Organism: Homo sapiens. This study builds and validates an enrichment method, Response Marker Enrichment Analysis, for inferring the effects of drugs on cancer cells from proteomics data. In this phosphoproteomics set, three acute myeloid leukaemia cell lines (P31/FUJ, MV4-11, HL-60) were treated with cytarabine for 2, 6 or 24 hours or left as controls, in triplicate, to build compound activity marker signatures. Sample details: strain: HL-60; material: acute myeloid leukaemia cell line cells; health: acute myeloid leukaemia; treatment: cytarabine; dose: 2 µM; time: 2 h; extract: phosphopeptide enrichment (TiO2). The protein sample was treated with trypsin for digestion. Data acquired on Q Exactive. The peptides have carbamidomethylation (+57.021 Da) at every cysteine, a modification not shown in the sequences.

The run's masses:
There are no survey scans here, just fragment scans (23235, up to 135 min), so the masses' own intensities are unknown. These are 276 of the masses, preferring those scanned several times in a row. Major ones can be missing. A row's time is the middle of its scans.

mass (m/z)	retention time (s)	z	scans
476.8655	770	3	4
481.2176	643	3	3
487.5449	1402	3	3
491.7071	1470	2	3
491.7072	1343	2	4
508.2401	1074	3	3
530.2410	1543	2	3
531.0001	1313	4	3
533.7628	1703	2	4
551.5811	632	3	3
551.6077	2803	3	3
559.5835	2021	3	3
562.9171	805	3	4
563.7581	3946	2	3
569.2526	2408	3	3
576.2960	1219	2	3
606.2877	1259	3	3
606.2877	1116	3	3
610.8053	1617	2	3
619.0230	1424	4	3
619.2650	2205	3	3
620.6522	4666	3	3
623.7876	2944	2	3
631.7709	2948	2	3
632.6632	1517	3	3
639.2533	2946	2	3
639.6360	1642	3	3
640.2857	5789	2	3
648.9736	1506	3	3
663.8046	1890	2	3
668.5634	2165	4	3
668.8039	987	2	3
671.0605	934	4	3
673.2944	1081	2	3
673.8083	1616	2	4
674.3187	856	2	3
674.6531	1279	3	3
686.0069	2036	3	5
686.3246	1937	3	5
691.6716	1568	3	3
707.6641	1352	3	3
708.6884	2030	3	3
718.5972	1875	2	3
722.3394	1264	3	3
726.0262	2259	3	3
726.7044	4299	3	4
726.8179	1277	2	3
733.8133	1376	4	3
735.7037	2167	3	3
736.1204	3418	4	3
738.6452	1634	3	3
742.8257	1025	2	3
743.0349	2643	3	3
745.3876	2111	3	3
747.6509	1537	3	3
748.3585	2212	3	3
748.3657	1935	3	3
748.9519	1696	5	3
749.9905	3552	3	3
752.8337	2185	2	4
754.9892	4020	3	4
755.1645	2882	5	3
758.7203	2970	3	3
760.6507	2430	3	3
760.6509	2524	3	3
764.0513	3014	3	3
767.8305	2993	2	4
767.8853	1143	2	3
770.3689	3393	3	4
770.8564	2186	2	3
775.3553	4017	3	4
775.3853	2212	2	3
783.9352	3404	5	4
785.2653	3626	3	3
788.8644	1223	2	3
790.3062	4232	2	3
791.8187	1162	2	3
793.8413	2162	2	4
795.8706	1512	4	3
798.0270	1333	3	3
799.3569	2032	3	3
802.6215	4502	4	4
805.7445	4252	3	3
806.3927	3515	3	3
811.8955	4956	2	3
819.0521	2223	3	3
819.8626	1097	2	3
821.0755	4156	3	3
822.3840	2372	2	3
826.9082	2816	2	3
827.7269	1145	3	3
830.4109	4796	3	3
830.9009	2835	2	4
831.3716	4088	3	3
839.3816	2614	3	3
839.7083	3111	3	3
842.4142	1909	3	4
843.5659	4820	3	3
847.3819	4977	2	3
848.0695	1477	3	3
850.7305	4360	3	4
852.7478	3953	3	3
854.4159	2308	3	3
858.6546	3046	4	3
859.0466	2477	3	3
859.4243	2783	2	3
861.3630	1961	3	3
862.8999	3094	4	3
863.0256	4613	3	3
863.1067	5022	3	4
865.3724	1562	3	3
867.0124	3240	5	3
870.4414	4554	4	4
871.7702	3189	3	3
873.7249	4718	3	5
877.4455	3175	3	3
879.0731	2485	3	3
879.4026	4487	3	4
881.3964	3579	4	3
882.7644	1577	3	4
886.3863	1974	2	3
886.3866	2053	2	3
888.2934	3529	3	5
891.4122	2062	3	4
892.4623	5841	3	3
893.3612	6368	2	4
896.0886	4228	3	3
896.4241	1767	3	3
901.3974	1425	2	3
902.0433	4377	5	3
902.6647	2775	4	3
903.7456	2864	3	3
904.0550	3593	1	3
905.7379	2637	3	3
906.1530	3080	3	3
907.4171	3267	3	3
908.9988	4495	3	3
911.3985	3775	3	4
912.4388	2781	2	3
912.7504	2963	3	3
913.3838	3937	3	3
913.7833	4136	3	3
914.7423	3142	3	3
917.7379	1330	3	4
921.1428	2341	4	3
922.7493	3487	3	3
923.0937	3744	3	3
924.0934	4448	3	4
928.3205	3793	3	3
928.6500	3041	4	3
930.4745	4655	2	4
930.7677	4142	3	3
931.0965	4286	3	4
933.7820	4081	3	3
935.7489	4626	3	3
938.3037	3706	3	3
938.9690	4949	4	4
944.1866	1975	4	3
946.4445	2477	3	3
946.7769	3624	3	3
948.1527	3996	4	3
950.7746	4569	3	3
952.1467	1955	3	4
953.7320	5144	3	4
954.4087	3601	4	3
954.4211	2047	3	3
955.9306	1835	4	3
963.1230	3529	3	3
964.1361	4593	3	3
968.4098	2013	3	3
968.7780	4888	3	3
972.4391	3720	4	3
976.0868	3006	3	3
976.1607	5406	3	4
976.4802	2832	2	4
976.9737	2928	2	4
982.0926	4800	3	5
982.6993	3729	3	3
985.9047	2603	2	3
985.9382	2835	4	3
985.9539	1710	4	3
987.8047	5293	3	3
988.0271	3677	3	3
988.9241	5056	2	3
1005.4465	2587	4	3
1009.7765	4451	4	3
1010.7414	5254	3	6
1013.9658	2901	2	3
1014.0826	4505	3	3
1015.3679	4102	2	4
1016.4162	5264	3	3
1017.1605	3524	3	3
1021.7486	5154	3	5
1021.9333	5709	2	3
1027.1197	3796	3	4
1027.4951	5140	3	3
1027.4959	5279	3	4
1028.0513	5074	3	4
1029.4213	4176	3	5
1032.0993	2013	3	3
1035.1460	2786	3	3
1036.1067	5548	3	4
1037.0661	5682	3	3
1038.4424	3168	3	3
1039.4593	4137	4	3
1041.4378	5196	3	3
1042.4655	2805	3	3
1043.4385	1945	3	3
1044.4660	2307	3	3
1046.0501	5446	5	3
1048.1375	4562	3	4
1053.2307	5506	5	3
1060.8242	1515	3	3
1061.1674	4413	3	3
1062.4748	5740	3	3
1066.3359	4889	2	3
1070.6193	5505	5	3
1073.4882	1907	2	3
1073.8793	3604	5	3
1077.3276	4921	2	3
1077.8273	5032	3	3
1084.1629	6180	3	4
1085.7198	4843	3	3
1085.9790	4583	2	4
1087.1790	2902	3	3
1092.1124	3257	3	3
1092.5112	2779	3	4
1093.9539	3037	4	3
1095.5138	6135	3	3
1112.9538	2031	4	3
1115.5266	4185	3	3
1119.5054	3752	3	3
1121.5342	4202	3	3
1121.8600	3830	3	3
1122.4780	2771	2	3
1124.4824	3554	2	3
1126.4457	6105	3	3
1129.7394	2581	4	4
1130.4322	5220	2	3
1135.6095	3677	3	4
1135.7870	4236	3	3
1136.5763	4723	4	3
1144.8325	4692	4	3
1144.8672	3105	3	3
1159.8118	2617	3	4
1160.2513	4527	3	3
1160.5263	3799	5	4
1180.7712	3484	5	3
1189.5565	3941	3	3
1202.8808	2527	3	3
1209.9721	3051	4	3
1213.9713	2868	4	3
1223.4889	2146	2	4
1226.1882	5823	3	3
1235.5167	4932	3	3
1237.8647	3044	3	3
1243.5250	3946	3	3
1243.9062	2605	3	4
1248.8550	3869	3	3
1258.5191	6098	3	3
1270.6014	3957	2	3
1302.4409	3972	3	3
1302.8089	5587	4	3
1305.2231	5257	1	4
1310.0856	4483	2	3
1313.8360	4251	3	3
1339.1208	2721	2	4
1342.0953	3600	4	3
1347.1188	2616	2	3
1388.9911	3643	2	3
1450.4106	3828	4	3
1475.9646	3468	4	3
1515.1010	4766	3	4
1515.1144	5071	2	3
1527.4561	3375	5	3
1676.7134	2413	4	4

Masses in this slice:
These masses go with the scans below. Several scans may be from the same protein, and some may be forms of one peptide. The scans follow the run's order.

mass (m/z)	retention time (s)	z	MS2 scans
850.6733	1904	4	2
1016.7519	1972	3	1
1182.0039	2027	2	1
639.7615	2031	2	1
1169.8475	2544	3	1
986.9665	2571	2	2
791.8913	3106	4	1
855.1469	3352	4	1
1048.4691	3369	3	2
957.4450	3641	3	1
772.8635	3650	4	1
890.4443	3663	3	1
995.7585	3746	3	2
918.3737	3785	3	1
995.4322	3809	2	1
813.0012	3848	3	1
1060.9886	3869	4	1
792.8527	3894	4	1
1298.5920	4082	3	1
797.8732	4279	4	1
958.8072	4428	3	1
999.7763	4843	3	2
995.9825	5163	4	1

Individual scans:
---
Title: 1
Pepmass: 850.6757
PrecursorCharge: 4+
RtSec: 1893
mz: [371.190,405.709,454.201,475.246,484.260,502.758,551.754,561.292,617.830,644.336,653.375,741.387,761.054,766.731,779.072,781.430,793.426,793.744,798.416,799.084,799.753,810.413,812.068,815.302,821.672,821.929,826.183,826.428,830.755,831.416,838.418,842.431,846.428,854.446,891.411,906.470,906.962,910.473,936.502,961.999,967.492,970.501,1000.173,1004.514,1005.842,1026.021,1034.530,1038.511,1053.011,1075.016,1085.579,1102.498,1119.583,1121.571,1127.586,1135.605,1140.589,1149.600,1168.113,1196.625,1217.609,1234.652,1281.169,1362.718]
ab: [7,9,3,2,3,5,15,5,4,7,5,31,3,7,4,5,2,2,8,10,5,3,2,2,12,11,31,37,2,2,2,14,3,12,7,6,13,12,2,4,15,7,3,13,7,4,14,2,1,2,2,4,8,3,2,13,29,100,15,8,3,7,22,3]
Possible sequences:
1) QGRPTLQEGPGLQQKPRPEAEPPS[Phospho]PPSGDLR (high, 98%)
Source protein: TBC1 domain family member 22A (TBC1D22A, Q8WUA7)
Fragment ions: 371.19 is int(LQE), 405.71 is y8-H3PO4++, 475.25 is b9-H2O++, 484.26 is b9++, 502.76 is y10-H3PO4++, 551.75 is y10++, 561.29 is b11++, 617.83 is b12++, 644.34 is y6, 653.38 is b6, 741.39 is y7, 766.73 is b21+++, 781.43 is b7, 799.08 is b22+++, 810.41 is y8-H3PO4, 826.18 is precursor-H3PO4++++, 826.43 is precursor-H3PO4++++ 13C, 830.76 is y23+++, 842.43 is y16-H3PO4++, 846.43 is precursor-NH3++++, 891.41 is y16++, 906.47 is y17-H3PO4++, 910.47 is b8, 936.50 is b17++, 967.49 is b9, 970.50 is y18-H3PO4++, 1004.51 is y10-H3PO4, 1034.53 is y19-H3PO4++, 1075.02 is y19-NH3++, 1102.50 is y10, 1119.58 is y21-H3PO4++, 1121.57 is b11, 1140.59 is b21-H2O++, 1149.60 is b21++, 1168.11 is y22-H3PO4++, 1196.63 is y23-H3PO4++, 1217.61 is b12-NH3, 1234.65 is b12, 1281.17 is b24-H3PO4++, 1362.72 is b13

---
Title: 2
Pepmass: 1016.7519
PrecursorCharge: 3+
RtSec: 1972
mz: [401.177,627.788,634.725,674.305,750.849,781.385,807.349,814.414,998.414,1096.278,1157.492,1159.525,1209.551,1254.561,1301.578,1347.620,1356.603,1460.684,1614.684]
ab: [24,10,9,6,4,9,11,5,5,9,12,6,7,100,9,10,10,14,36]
Possible sequences: no reliable match

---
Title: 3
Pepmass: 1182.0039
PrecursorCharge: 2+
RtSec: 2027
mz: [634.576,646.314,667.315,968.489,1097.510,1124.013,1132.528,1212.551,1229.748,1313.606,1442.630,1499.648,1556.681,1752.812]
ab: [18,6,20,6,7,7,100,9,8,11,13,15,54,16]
Possible sequences:
1) QIDSS[Phospho]PVGGETDETTVSQNYR (medium, 70%)
2) QIDS[Phospho]SPVGGETDETTVSQNYR (very low, 20%)
Source protein: Protein transport protein Sec16A (SEC16A, O15027)
Fragment ions (first sequence): 667.32 is y5, 968.49 is y8, 1097.51 is y9, 1212.55 is y10, 1313.61 is y11, 1442.63 is y12, 1499.65 is y13, 1556.68 is y14, 1752.81 is y16

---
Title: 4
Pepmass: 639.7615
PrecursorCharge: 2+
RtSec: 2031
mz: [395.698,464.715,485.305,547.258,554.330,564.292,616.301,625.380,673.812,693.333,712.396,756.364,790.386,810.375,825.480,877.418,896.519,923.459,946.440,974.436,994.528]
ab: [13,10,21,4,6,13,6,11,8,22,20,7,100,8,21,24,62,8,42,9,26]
Possible sequences:
1) SFS[Phospho]SPENFQR (fairly high, 90%)
2) SFSS[Phospho]PENFQR (very low, 10%)
Source protein: RNA-binding protein 7 (RBM7, Q9Y580)
Fragment ions (first sequence): 395.70 is y6++, 547.26 is y4-NH3, 564.29 is y4, 693.33 is y5, 790.39 is y6, 877.42 is y7, 946.44 is y8-H3PO4

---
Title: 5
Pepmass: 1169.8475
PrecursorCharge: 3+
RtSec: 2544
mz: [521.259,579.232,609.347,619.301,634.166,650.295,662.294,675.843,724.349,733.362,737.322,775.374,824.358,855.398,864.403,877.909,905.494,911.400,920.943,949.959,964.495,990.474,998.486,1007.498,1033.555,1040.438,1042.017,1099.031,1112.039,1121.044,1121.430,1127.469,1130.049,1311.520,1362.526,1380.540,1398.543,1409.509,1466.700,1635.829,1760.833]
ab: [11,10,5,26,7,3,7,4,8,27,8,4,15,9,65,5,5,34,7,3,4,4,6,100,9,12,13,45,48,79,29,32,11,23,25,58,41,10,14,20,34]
Possible sequences:
1) VAPGQRPAQGATGTDLDFDLSS[Phospho]DSESSSESEGTK as its M+1 isotope (medium, 80%)
2) VAPGQRPAQGATGTDLDFDLS[Phospho]SDSESSSESEGTK as its M+1 isotope (very low, 5%)
3) another sequence or form (very low, 15%)
Source protein: RNA polymerase II subunit A C-terminal domain phosphatase (CTDP1, Q9Y5B0)
Fragment ions (first sequence): 521.26 is y5, 609.35 is b6, 650.30 is y6, 737.32 is y7, 824.36 is y8, 905.49 is b9, 911.40 is y9, 1033.56 is b11, 1040.44 is y10, 1127.47 is y11, 1311.52 is y13-H3PO4, 1398.54 is y14-H3PO4, 1409.51 is y13, 1635.83 is b17

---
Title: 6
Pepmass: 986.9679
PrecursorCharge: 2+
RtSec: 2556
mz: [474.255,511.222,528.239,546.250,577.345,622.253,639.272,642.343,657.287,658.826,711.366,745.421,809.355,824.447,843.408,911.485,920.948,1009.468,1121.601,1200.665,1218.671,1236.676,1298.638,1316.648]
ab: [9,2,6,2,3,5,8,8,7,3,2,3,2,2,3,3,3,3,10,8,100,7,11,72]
Possible sequences:
1) ADSGPTQPPLSLS[Phospho]PAPETK (fairly high, 90%)
Source protein: Protein transport protein Sec16A (SEC16A, O15027)
Fragment ions: 474.26 is y4, 511.22 is b6-H2O, 639.27 is b7-H2O, 642.34 is y6, 657.29 is b7, 658.83 is y12++, 711.37 is y7-H3PO4, 809.36 is y7, 824.45 is y8-H3PO4, 911.49 is y9-H3PO4, 1009.47 is y9, 1121.60 is y11-H3PO4, 1218.67 is y12-H3PO4, 1298.64 is y12-H2O, 1316.65 is y12

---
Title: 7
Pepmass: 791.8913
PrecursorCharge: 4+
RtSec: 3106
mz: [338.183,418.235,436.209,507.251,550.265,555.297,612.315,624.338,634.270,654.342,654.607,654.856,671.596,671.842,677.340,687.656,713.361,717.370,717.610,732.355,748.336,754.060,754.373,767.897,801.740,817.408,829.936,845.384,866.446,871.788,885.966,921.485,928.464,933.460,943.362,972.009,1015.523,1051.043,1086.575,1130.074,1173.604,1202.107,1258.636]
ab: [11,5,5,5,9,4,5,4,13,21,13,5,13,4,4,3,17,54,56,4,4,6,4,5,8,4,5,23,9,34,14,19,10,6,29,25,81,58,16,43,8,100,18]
Possible sequences:
1) SLS[Phospho]PSPLGSSAASTALERPSFLSQTGHGVSR (low, 45%)
2) SLSPS[Phospho]PLGSSAASTALERPSFLSQTGHGVSR (low, 45%)
3) S[Phospho]LSPSPLGSSAASTALERPSFLSQTGHGVSR (very low, 5%)
Source protein: F-BAR domain only protein 1 (FCHO1, O14526)
Fragment ions (first sequence): 418.24 is y4, 555.30 is y5, 612.32 is y6, 677.34 is y19+++, 713.36 is y7, 801.74 is y24+++, 871.79 is y26+++, 885.97 is y16++, 921.49 is y17++, 928.46 is y9, 972.01 is y18++, 1015.52 is y19++, 1051.04 is y20++, 1086.58 is y21++, 1130.07 is y22++, 1173.60 is y23++, 1202.11 is y24++, 1258.64 is y25++

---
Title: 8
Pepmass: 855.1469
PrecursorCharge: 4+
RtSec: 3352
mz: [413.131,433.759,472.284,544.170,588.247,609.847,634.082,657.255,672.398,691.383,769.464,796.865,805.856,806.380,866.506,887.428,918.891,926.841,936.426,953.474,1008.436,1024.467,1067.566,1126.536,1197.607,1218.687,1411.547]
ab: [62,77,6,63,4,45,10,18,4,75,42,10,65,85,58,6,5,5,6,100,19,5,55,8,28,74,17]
Possible sequences:
1) TSSDSALHTS[Phospho]VMNPSPQDTYPGPTPPSILPSR (very low, 20%)
2) TSSDS[Phospho]ALHTSVMNPSPQDTYPGPTPPSILPSR (very low, 15%)
3) TS[Phospho]SDSALHTSVMNPSPQDTYPGPTPPSILPSR (very low, 15%)
4) TSS[Phospho]DSALHTSVMNPSPQDTYPGPTPPSILPSR (very low, 15%)
5) another sequence or form (very low, 35%)
Source protein: CREB-regulated transcription coactivator 2 (CRTC2, Q53ET0), if the peptide is right
Fragment ions (first sequence): 433.76 is y8++, 472.28 is y4, 609.85 is y12++, 672.40 is y6, 691.38 is y13++, 769.46 is y7, 866.51 is y8, 1126.54 is y21++, 1218.69 is y12, 1411.55 is b13

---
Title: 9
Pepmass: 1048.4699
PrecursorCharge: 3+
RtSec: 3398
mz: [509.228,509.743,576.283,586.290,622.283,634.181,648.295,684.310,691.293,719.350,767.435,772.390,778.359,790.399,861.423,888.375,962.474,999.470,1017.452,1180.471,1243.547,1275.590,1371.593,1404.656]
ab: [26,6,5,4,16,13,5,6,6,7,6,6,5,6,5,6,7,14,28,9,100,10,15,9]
Possible sequences:
1) DIWPPAQAPTS[Phospho]SQELAGAPEPQGSCAQGGR (very low, 20%)
2) DIWPPAQAPTSS[Phospho]QELAGAPEPQGSCAQGGR (very low, 20%)
3) DIWPPAQAPT[Phospho]SSQELAGAPEPQGSCAQGGR (very low, 15%)
4) another sequence or form (low, 45%)
Source protein: RNA polymerase II subunit A C-terminal domain phosphatase (CTDP1, Q9Y5B0), if the peptide is right
Fragment ions (first sequence): 509.23 is y10++, 622.28 is y12++, 648.30 is y6, 778.36 is y16++, 790.40 is b7-H2O, 861.42 is b8-H2O, 1017.45 is y10, 1243.55 is y12, 1371.59 is y14

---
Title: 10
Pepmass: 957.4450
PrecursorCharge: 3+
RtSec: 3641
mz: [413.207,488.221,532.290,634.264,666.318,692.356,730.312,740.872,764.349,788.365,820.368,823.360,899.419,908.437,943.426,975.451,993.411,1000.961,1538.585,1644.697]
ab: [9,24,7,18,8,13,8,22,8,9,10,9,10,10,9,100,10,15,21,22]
Possible sequences:
1) AGSNEDPILAPSGT[Phospho]PPPTIPPDETFGGR (very low, 25%)
2) AGSNEDPILAPS[Phospho]GTPPPTIPPDETFGGR (very low, 15%)
3) AGS[Phospho]NEDPILAPSGTPPPTIPPDETFGGR (very low, 15%)
4) another sequence or form (low, 45%)
Source protein: Proline-, glutamic acid- and leucine-rich protein 1 (PELP1, Q8IZL8), if the peptide is right
Fragment ions (first sequence): 488.22 is y9++, 666.32 is y6, 692.36 is y13++, 740.87 is y14++, 943.43 is y18-NH3++, 975.45 is y9

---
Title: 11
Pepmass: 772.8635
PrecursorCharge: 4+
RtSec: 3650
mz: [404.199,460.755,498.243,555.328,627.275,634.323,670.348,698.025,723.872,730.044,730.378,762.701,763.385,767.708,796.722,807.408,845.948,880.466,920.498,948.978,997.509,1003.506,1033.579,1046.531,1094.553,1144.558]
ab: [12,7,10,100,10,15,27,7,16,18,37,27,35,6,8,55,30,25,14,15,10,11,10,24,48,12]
Possible sequences:
1) SCDEPLTPPPHS[Phospho]PTSMLQLIHDPVSPR (medium, 80%)
2) another sequence or form (very low, 20%)
Source protein: Lysine-specific demethylase 2A (KDM2A, Q9Y2K7), if the peptide is right
Fragment ions: 460.76 is y8++, 555.33 is y5, 670.35 is y6, 762.70 is y20+++, 807.41 is y7, 845.95 is y15++, 880.47 is y16-H3PO4++, 920.50 is y8, 948.98 is y17-H3PO4++, 997.51 is y18-H3PO4++, 1033.58 is y9, 1094.55 is y20-H3PO4++

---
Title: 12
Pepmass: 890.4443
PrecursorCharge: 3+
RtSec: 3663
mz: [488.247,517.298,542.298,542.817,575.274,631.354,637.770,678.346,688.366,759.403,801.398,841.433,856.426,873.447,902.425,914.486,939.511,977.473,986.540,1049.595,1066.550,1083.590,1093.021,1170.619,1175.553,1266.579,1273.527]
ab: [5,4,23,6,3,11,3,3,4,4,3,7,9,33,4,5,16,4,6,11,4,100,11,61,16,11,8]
Possible sequences:
1) ALS[Phospho]YASLDKEDLLSPINQNTLQR (medium, 65%)
2) ALSYAS[Phospho]LDKEDLLSPINQNTLQR (very low, 25%)
Source protein: Rapamycin-insensitive companion of mTOR (RICTOR, Q6R327)
Fragment ions (first sequence): 488.25 is b5-H3PO4, 542.30 is y9++, 575.27 is b6-H3PO4, 631.35 is y5, 688.37 is b7-H3PO4, 759.40 is y6, 856.43 is y7-NH3, 873.45 is y7, 986.54 is y8, 1066.55 is y9-NH3, 1083.59 is y9, 1170.62 is y10, 1175.55 is b11-H3PO4, 1273.53 is b11

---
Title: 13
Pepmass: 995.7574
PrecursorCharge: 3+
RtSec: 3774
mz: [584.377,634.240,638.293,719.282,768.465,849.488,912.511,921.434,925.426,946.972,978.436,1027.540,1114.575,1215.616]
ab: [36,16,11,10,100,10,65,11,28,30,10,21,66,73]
Possible sequences: none found

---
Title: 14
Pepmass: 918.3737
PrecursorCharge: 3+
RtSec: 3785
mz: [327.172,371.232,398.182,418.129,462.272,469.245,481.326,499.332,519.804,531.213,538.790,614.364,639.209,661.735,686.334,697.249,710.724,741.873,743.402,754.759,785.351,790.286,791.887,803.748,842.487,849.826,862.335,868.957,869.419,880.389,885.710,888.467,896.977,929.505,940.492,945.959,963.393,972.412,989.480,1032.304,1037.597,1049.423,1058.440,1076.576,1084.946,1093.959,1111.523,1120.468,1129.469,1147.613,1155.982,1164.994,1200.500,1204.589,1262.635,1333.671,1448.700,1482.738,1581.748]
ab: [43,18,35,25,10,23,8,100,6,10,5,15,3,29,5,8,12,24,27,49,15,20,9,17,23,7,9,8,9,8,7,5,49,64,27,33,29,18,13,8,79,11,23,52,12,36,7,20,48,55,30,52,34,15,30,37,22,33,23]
Possible sequences:
1) AAAAAAAGDS[Phospho]DS[Phospho]WDADAFSVEDPVRK (fairly high, 90%)
Source protein: Eukaryotic translation initiation factor 3 subunit J (EIF3J, O75822)
Fragment ions: 481.33 is y4-H2O, 499.33 is y4, 538.79 is y9++, 614.36 is y5, 743.40 is y6, 885.71 is precursor-H3PO4+++, 929.51 is y8, 1076.58 is y9, 1147.61 is y10, 1262.64 is y11, 1333.67 is y12, 1448.70 is y13

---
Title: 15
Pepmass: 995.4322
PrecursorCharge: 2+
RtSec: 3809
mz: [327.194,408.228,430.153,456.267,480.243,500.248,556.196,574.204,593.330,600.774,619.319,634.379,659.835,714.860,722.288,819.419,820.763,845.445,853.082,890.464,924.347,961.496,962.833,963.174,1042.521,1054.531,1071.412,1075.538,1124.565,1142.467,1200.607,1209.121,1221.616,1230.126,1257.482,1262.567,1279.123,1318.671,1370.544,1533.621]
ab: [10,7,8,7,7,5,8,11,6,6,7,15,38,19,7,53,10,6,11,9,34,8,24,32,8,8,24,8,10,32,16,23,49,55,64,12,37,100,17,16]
Possible sequences:
1) T[Phospho]WCGSPPYAAPELFEGK (medium, 65%)
2) TWCGS[Phospho]PPYAAPELFEGK (very low, 25%)
Source protein: Serine/threonine-protein kinase SIK3 (SIK3, Q9Y2K2)
Fragment ions (first sequence): 430.15 is b3-H3PO4, 480.24 is y4, 500.25 is int(PPYAA), 574.20 is b5-H3PO4, 593.33 is y5, 659.84 is y12++, 819.42 is y7, 890.46 is y8, 961.50 is y9, 1124.57 is y10, 1221.62 is y11, 1318.67 is y12

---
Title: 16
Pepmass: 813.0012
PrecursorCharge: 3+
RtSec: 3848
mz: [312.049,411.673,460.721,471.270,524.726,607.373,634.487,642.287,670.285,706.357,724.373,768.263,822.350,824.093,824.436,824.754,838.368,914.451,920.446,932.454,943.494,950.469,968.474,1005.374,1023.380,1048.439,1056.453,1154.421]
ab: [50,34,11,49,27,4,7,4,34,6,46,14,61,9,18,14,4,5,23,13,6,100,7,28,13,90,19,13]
Possible sequences:
1) SAMDS[Phospho]PVPASM[Oxidation]FAPEPSS[Phospho]PGAAR as its M+1 isotope (medium, 70%)
2) S[Phospho]AMDSPVPASM[Oxidation]FAPEPSS[Phospho]PGAAR as its M+1 isotope (very low, 10%)
3) SAMDS[Phospho]PVPASM[Oxidation]FAPEPS[Phospho]SPGAAR as its M+1 isotope (very low, 10%)
Source protein: GTP-binding protein 1 (GTPBP1, O00178)
Fragment ions (first sequence): 411.67 is y8++, 471.27 is y5, 524.73 is y10++, 670.29 is b7-H3PO4, 724.37 is y8-H3PO4, 768.26 is b7, 822.35 is y8, 838.37 is b9-H3PO4, 950.47 is y10-H3PO4, 1005.37 is b10-H2O, 1023.38 is b10, 1048.44 is y10

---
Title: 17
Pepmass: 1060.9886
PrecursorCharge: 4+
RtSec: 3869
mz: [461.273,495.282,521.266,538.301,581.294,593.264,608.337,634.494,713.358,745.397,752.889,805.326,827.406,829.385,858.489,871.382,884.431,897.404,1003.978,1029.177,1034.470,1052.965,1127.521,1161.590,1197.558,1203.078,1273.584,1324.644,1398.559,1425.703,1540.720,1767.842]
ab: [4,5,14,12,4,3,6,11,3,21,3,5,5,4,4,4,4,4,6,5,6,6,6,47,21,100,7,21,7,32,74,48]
Possible sequences: unassigned

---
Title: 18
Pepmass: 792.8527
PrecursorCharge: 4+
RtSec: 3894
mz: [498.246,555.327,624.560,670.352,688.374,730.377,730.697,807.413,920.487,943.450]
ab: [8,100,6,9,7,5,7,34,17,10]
Possible sequences:
1) SCDEPLT[Phospho]PPPHS[Phospho]PTSMLQLIHDPVSPR (very low, 20%)
2) S[Phospho]CDEPLTPPPHS[Phospho]PTSMLQLIHDPVSPR (very low, 10%)
3) SCDEPLTPPPHS[Phospho]PTS[Phospho]MLQLIHDPVSPR (very low, 5%)
4) SCDEPLT[Phospho]PPPHSPTS[Phospho]MLQLIHDPVSPR (very low, 5%)
5) another sequence or form (low, 60%)
Source protein: Lysine-specific demethylase 2A (KDM2A, Q9Y2K7), if the peptide is right
Fragment ions (first sequence): 555.33 is y5, 670.35 is y6, 807.41 is y7, 920.49 is y8

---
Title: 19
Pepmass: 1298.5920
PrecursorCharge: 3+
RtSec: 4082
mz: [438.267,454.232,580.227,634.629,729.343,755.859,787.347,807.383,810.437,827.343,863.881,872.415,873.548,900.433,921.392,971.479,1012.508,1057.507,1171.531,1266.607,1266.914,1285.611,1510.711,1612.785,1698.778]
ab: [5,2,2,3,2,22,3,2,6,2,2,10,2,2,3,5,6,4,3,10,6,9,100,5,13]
Possible sequences:
1) NVS[Phospho]TGSAENEEKSEVQAIIESTPELDMDKDLSGYK (very low, 15%)
2) NVSTGS[Phospho]AENEEKSEVQAIIESTPELDMDKDLSGYK (very low, 10%)
3) NVSTGSAENEEKSEVQAIIEST[Phospho]PELDMDKDLSGYK (very low, 10%)
4) NVSTGSAENEEKS[Phospho]EVQAIIESTPELDMDKDLSGYK (very low, 10%)
5) another sequence or form (low, 55%)
Source protein: C-Jun-amino-terminal kinase-interacting protein 4 (SPAG9, O60271), if the peptide is right
Fragment ions (first sequence): 454.23 is y4, 755.86 is y13++, 810.44 is y7, 1171.53 is y10, 1266.61 is y11-H2O, 1510.71 is y13, 1698.78 is y15

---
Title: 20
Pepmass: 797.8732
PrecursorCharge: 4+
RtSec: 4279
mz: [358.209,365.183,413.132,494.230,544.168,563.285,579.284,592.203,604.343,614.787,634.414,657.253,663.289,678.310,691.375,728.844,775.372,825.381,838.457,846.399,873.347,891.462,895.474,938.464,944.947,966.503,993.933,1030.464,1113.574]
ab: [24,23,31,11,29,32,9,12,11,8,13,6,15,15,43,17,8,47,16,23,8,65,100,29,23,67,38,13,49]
Possible sequences:
1) ARLS[Phospho]YSDKNLIDSMDQSAFAGFSFVNPK (low, 50%)
2) ARLSYS[Phospho]DKNLIDSMDQSAFAGFSFVNPK (very low, 35%)
Source protein: Protein kinase C delta type (PRKCD, Q05655)
Fragment ions (first sequence): 358.21 is y3, 604.34 is y5, 614.79 is b10++, 691.38 is y6, 728.84 is b12++, 775.37 is b7-H3PO4, 838.46 is y7, 846.40 is b15-H3PO4++, 873.35 is b7, 895.47 is y8, 966.50 is y9, 993.93 is b17-H2O++, 1113.57 is y10

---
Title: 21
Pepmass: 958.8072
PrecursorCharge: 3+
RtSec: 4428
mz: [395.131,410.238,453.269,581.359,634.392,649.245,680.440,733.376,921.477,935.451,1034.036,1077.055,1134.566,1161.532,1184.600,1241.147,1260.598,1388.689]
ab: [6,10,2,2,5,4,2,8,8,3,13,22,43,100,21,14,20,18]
Possible sequences:
1) S[Phospho]LNLVDSPQPLLEKVPESDFQWPR (fairly high, 90%)
Source protein: Phosphorylase b kinase regulatory subunit alpha, liver isoform (PHKA2, P46019)
Fragment ions: 395.13 is b3, 410.24 is b4-H3PO4, 453.27 is int(PLLE), 733.38 is y5, 1077.06 is y18++, 1134.57 is y19++, 1161.53 is y9, 1260.60 is y10, 1388.69 is y11

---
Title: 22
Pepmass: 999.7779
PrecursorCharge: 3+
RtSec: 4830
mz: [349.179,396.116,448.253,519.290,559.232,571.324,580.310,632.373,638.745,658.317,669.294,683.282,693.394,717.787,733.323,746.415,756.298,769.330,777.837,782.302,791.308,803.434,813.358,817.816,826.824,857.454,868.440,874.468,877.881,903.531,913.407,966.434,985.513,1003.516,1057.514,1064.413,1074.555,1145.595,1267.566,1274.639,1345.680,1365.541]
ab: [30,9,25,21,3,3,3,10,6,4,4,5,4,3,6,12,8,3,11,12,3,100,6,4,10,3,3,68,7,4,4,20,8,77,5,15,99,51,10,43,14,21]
Possible sequences:
1) LDS[Phospho]PPPS[Phospho]PITEASEAAEAAEAGNLAVSSR (high, 98%)
Source protein: 182 kDa tankyrase-1-binding protein (TNKS1BP1, Q9C0C2)
Fragment ions: 349.18 is y3, 396.12 is b3, 448.25 is y4, 519.29 is y5, 632.37 is y6, 746.42 is y7, 756.30 is b7-H3PO4, 803.43 is y8, 857.45 is y9-NH3, 874.47 is y9, 966.43 is b9-H3PO4, 985.51 is y10-H2O, 1003.52 is y10, 1057.51 is y11-NH3, 1064.41 is b9, 1074.56 is y11, 1145.60 is y12, 1267.57 is b12-H3PO4, 1274.64 is y13, 1345.68 is y14, 1365.54 is b12

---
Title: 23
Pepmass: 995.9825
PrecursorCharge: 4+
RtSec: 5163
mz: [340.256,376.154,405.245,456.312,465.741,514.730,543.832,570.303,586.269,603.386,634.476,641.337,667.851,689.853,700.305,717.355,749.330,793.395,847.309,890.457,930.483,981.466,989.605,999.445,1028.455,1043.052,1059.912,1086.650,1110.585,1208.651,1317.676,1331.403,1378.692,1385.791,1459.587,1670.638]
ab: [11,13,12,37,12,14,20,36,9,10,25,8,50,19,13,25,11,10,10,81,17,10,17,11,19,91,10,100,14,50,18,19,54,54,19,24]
Possible sequences:
1) ILLPS[Phospho]FQDSEDDDDILPNMDKNPTTPSSVIFPLVK (very low, 30%)
2) ILLPSFQDS[Phospho]EDDDDILPNMDKNPTTPSSVIFPLVK (very low, 30%)
3) another sequence or form (low, 40%)
Source protein: Mis18-binding protein 1 (MIS18BP1, Q6P0N0), if the peptide is right
Fragment ions (first sequence): 340.26 is b3, 456.31 is y4, 543.83 is y10++, 603.39 is y5, 700.31 is int(PNMDKN), 989.61 is y9, 1043.05 is y19++, 1086.65 is y10, 1385.79 is y13, 1670.64 is b14

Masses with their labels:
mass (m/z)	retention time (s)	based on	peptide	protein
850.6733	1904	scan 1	QGRPTLQEGPGLQQKPRPEAEPPS[Phospho]PPSGDLR	TBC1D22A
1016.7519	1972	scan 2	unlabelled	-
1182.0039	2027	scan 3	QIDSS[Phospho]PVGGETDETTVSQNYR (site uncertain)	SEC16A
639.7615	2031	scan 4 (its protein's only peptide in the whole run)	SFS[Phospho]SPENFQR (site uncertain)	RBM7 (rests on one peptide)
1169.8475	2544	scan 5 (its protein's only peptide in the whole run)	VAPGQRPAQGATGTDLDFDLSS[Phospho]DSESSSESEGTK as its M+1 isotope (site uncertain)	CTDP1 (rests on one peptide)
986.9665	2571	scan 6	ADSGPTQPPLSLS[Phospho]PAPETK	SEC16A
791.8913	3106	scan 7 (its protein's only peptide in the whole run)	SLS[Phospho]PSPLGSSAASTALERPSFLSQTGHGVSR (site uncertain)	FCHO1 (rests on one peptide)
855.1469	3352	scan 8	TSSDSALHTS[Phospho]VMNPSPQDTYPGPTPPSILPSR (only a guess)	CRTC2, if the peptide is right
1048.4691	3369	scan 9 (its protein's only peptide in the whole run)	DIWPPAQAPTS[Phospho]SQELAGAPEPQGSCAQGGR (only a guess)	CTDP1, if the peptide is right (rests on one peptide)
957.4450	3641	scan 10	AGSNEDPILAPSGT[Phospho]PPPTIPPDETFGGR (only a guess)	PELP1, if the peptide is right
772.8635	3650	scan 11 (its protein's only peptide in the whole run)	SCDEPLTPPPHS[Phospho]PTSMLQLIHDPVSPR (uncertain)	KDM2A, if the peptide is right (rests on one peptide)
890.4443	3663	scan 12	ALS[Phospho]YASLDKEDLLSPINQNTLQR (site uncertain)	RICTOR
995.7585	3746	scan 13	unlabelled	-
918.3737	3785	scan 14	AAAAAAAGDS[Phospho]DS[Phospho]WDADAFSVEDPVRK	EIF3J
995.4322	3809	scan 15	T[Phospho]WCGSPPYAAPELFEGK (site uncertain)	SIK3
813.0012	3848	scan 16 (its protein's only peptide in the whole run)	SAMDS[Phospho]PVPASM[Oxidation]FAPEPSS[Phospho]PGAAR as its M+1 isotope (site uncertain)	GTPBP1 (rests on one peptide)
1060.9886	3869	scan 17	unlabelled	-
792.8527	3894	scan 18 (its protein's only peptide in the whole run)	SCDEPLT[Phospho]PPPHS[Phospho]PTSMLQLIHDPVSPR (only a guess)	KDM2A, if the peptide is right (rests on one peptide)
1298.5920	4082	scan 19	NVS[Phospho]TGSAENEEKSEVQAIIESTPELDMDKDLSGYK (only a guess)	SPAG9, if the peptide is right
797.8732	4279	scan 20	ARLS[Phospho]YSDKNLIDSMDQSAFAGFSFVNPK (site uncertain)	PRKCD
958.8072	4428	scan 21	S[Phospho]LNLVDSPQPLLEKVPESDFQWPR	PHKA2
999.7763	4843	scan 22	LDS[Phospho]PPPS[Phospho]PITEASEAAEAAEAGNLAVSSR	TNKS1BP1
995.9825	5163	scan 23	ILLPS[Phospho]FQDSEDDDDILPNMDKNPTTPSSVIFPLVK (only a guess)	MIS18BP1, if the peptide is right

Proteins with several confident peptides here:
- Scans 3 and 6: 2 peptides of Protein transport protein Sec16A (SEC16A, O15027). These scans cover residues 565-585 and 2071-2089 of its 2357 residues.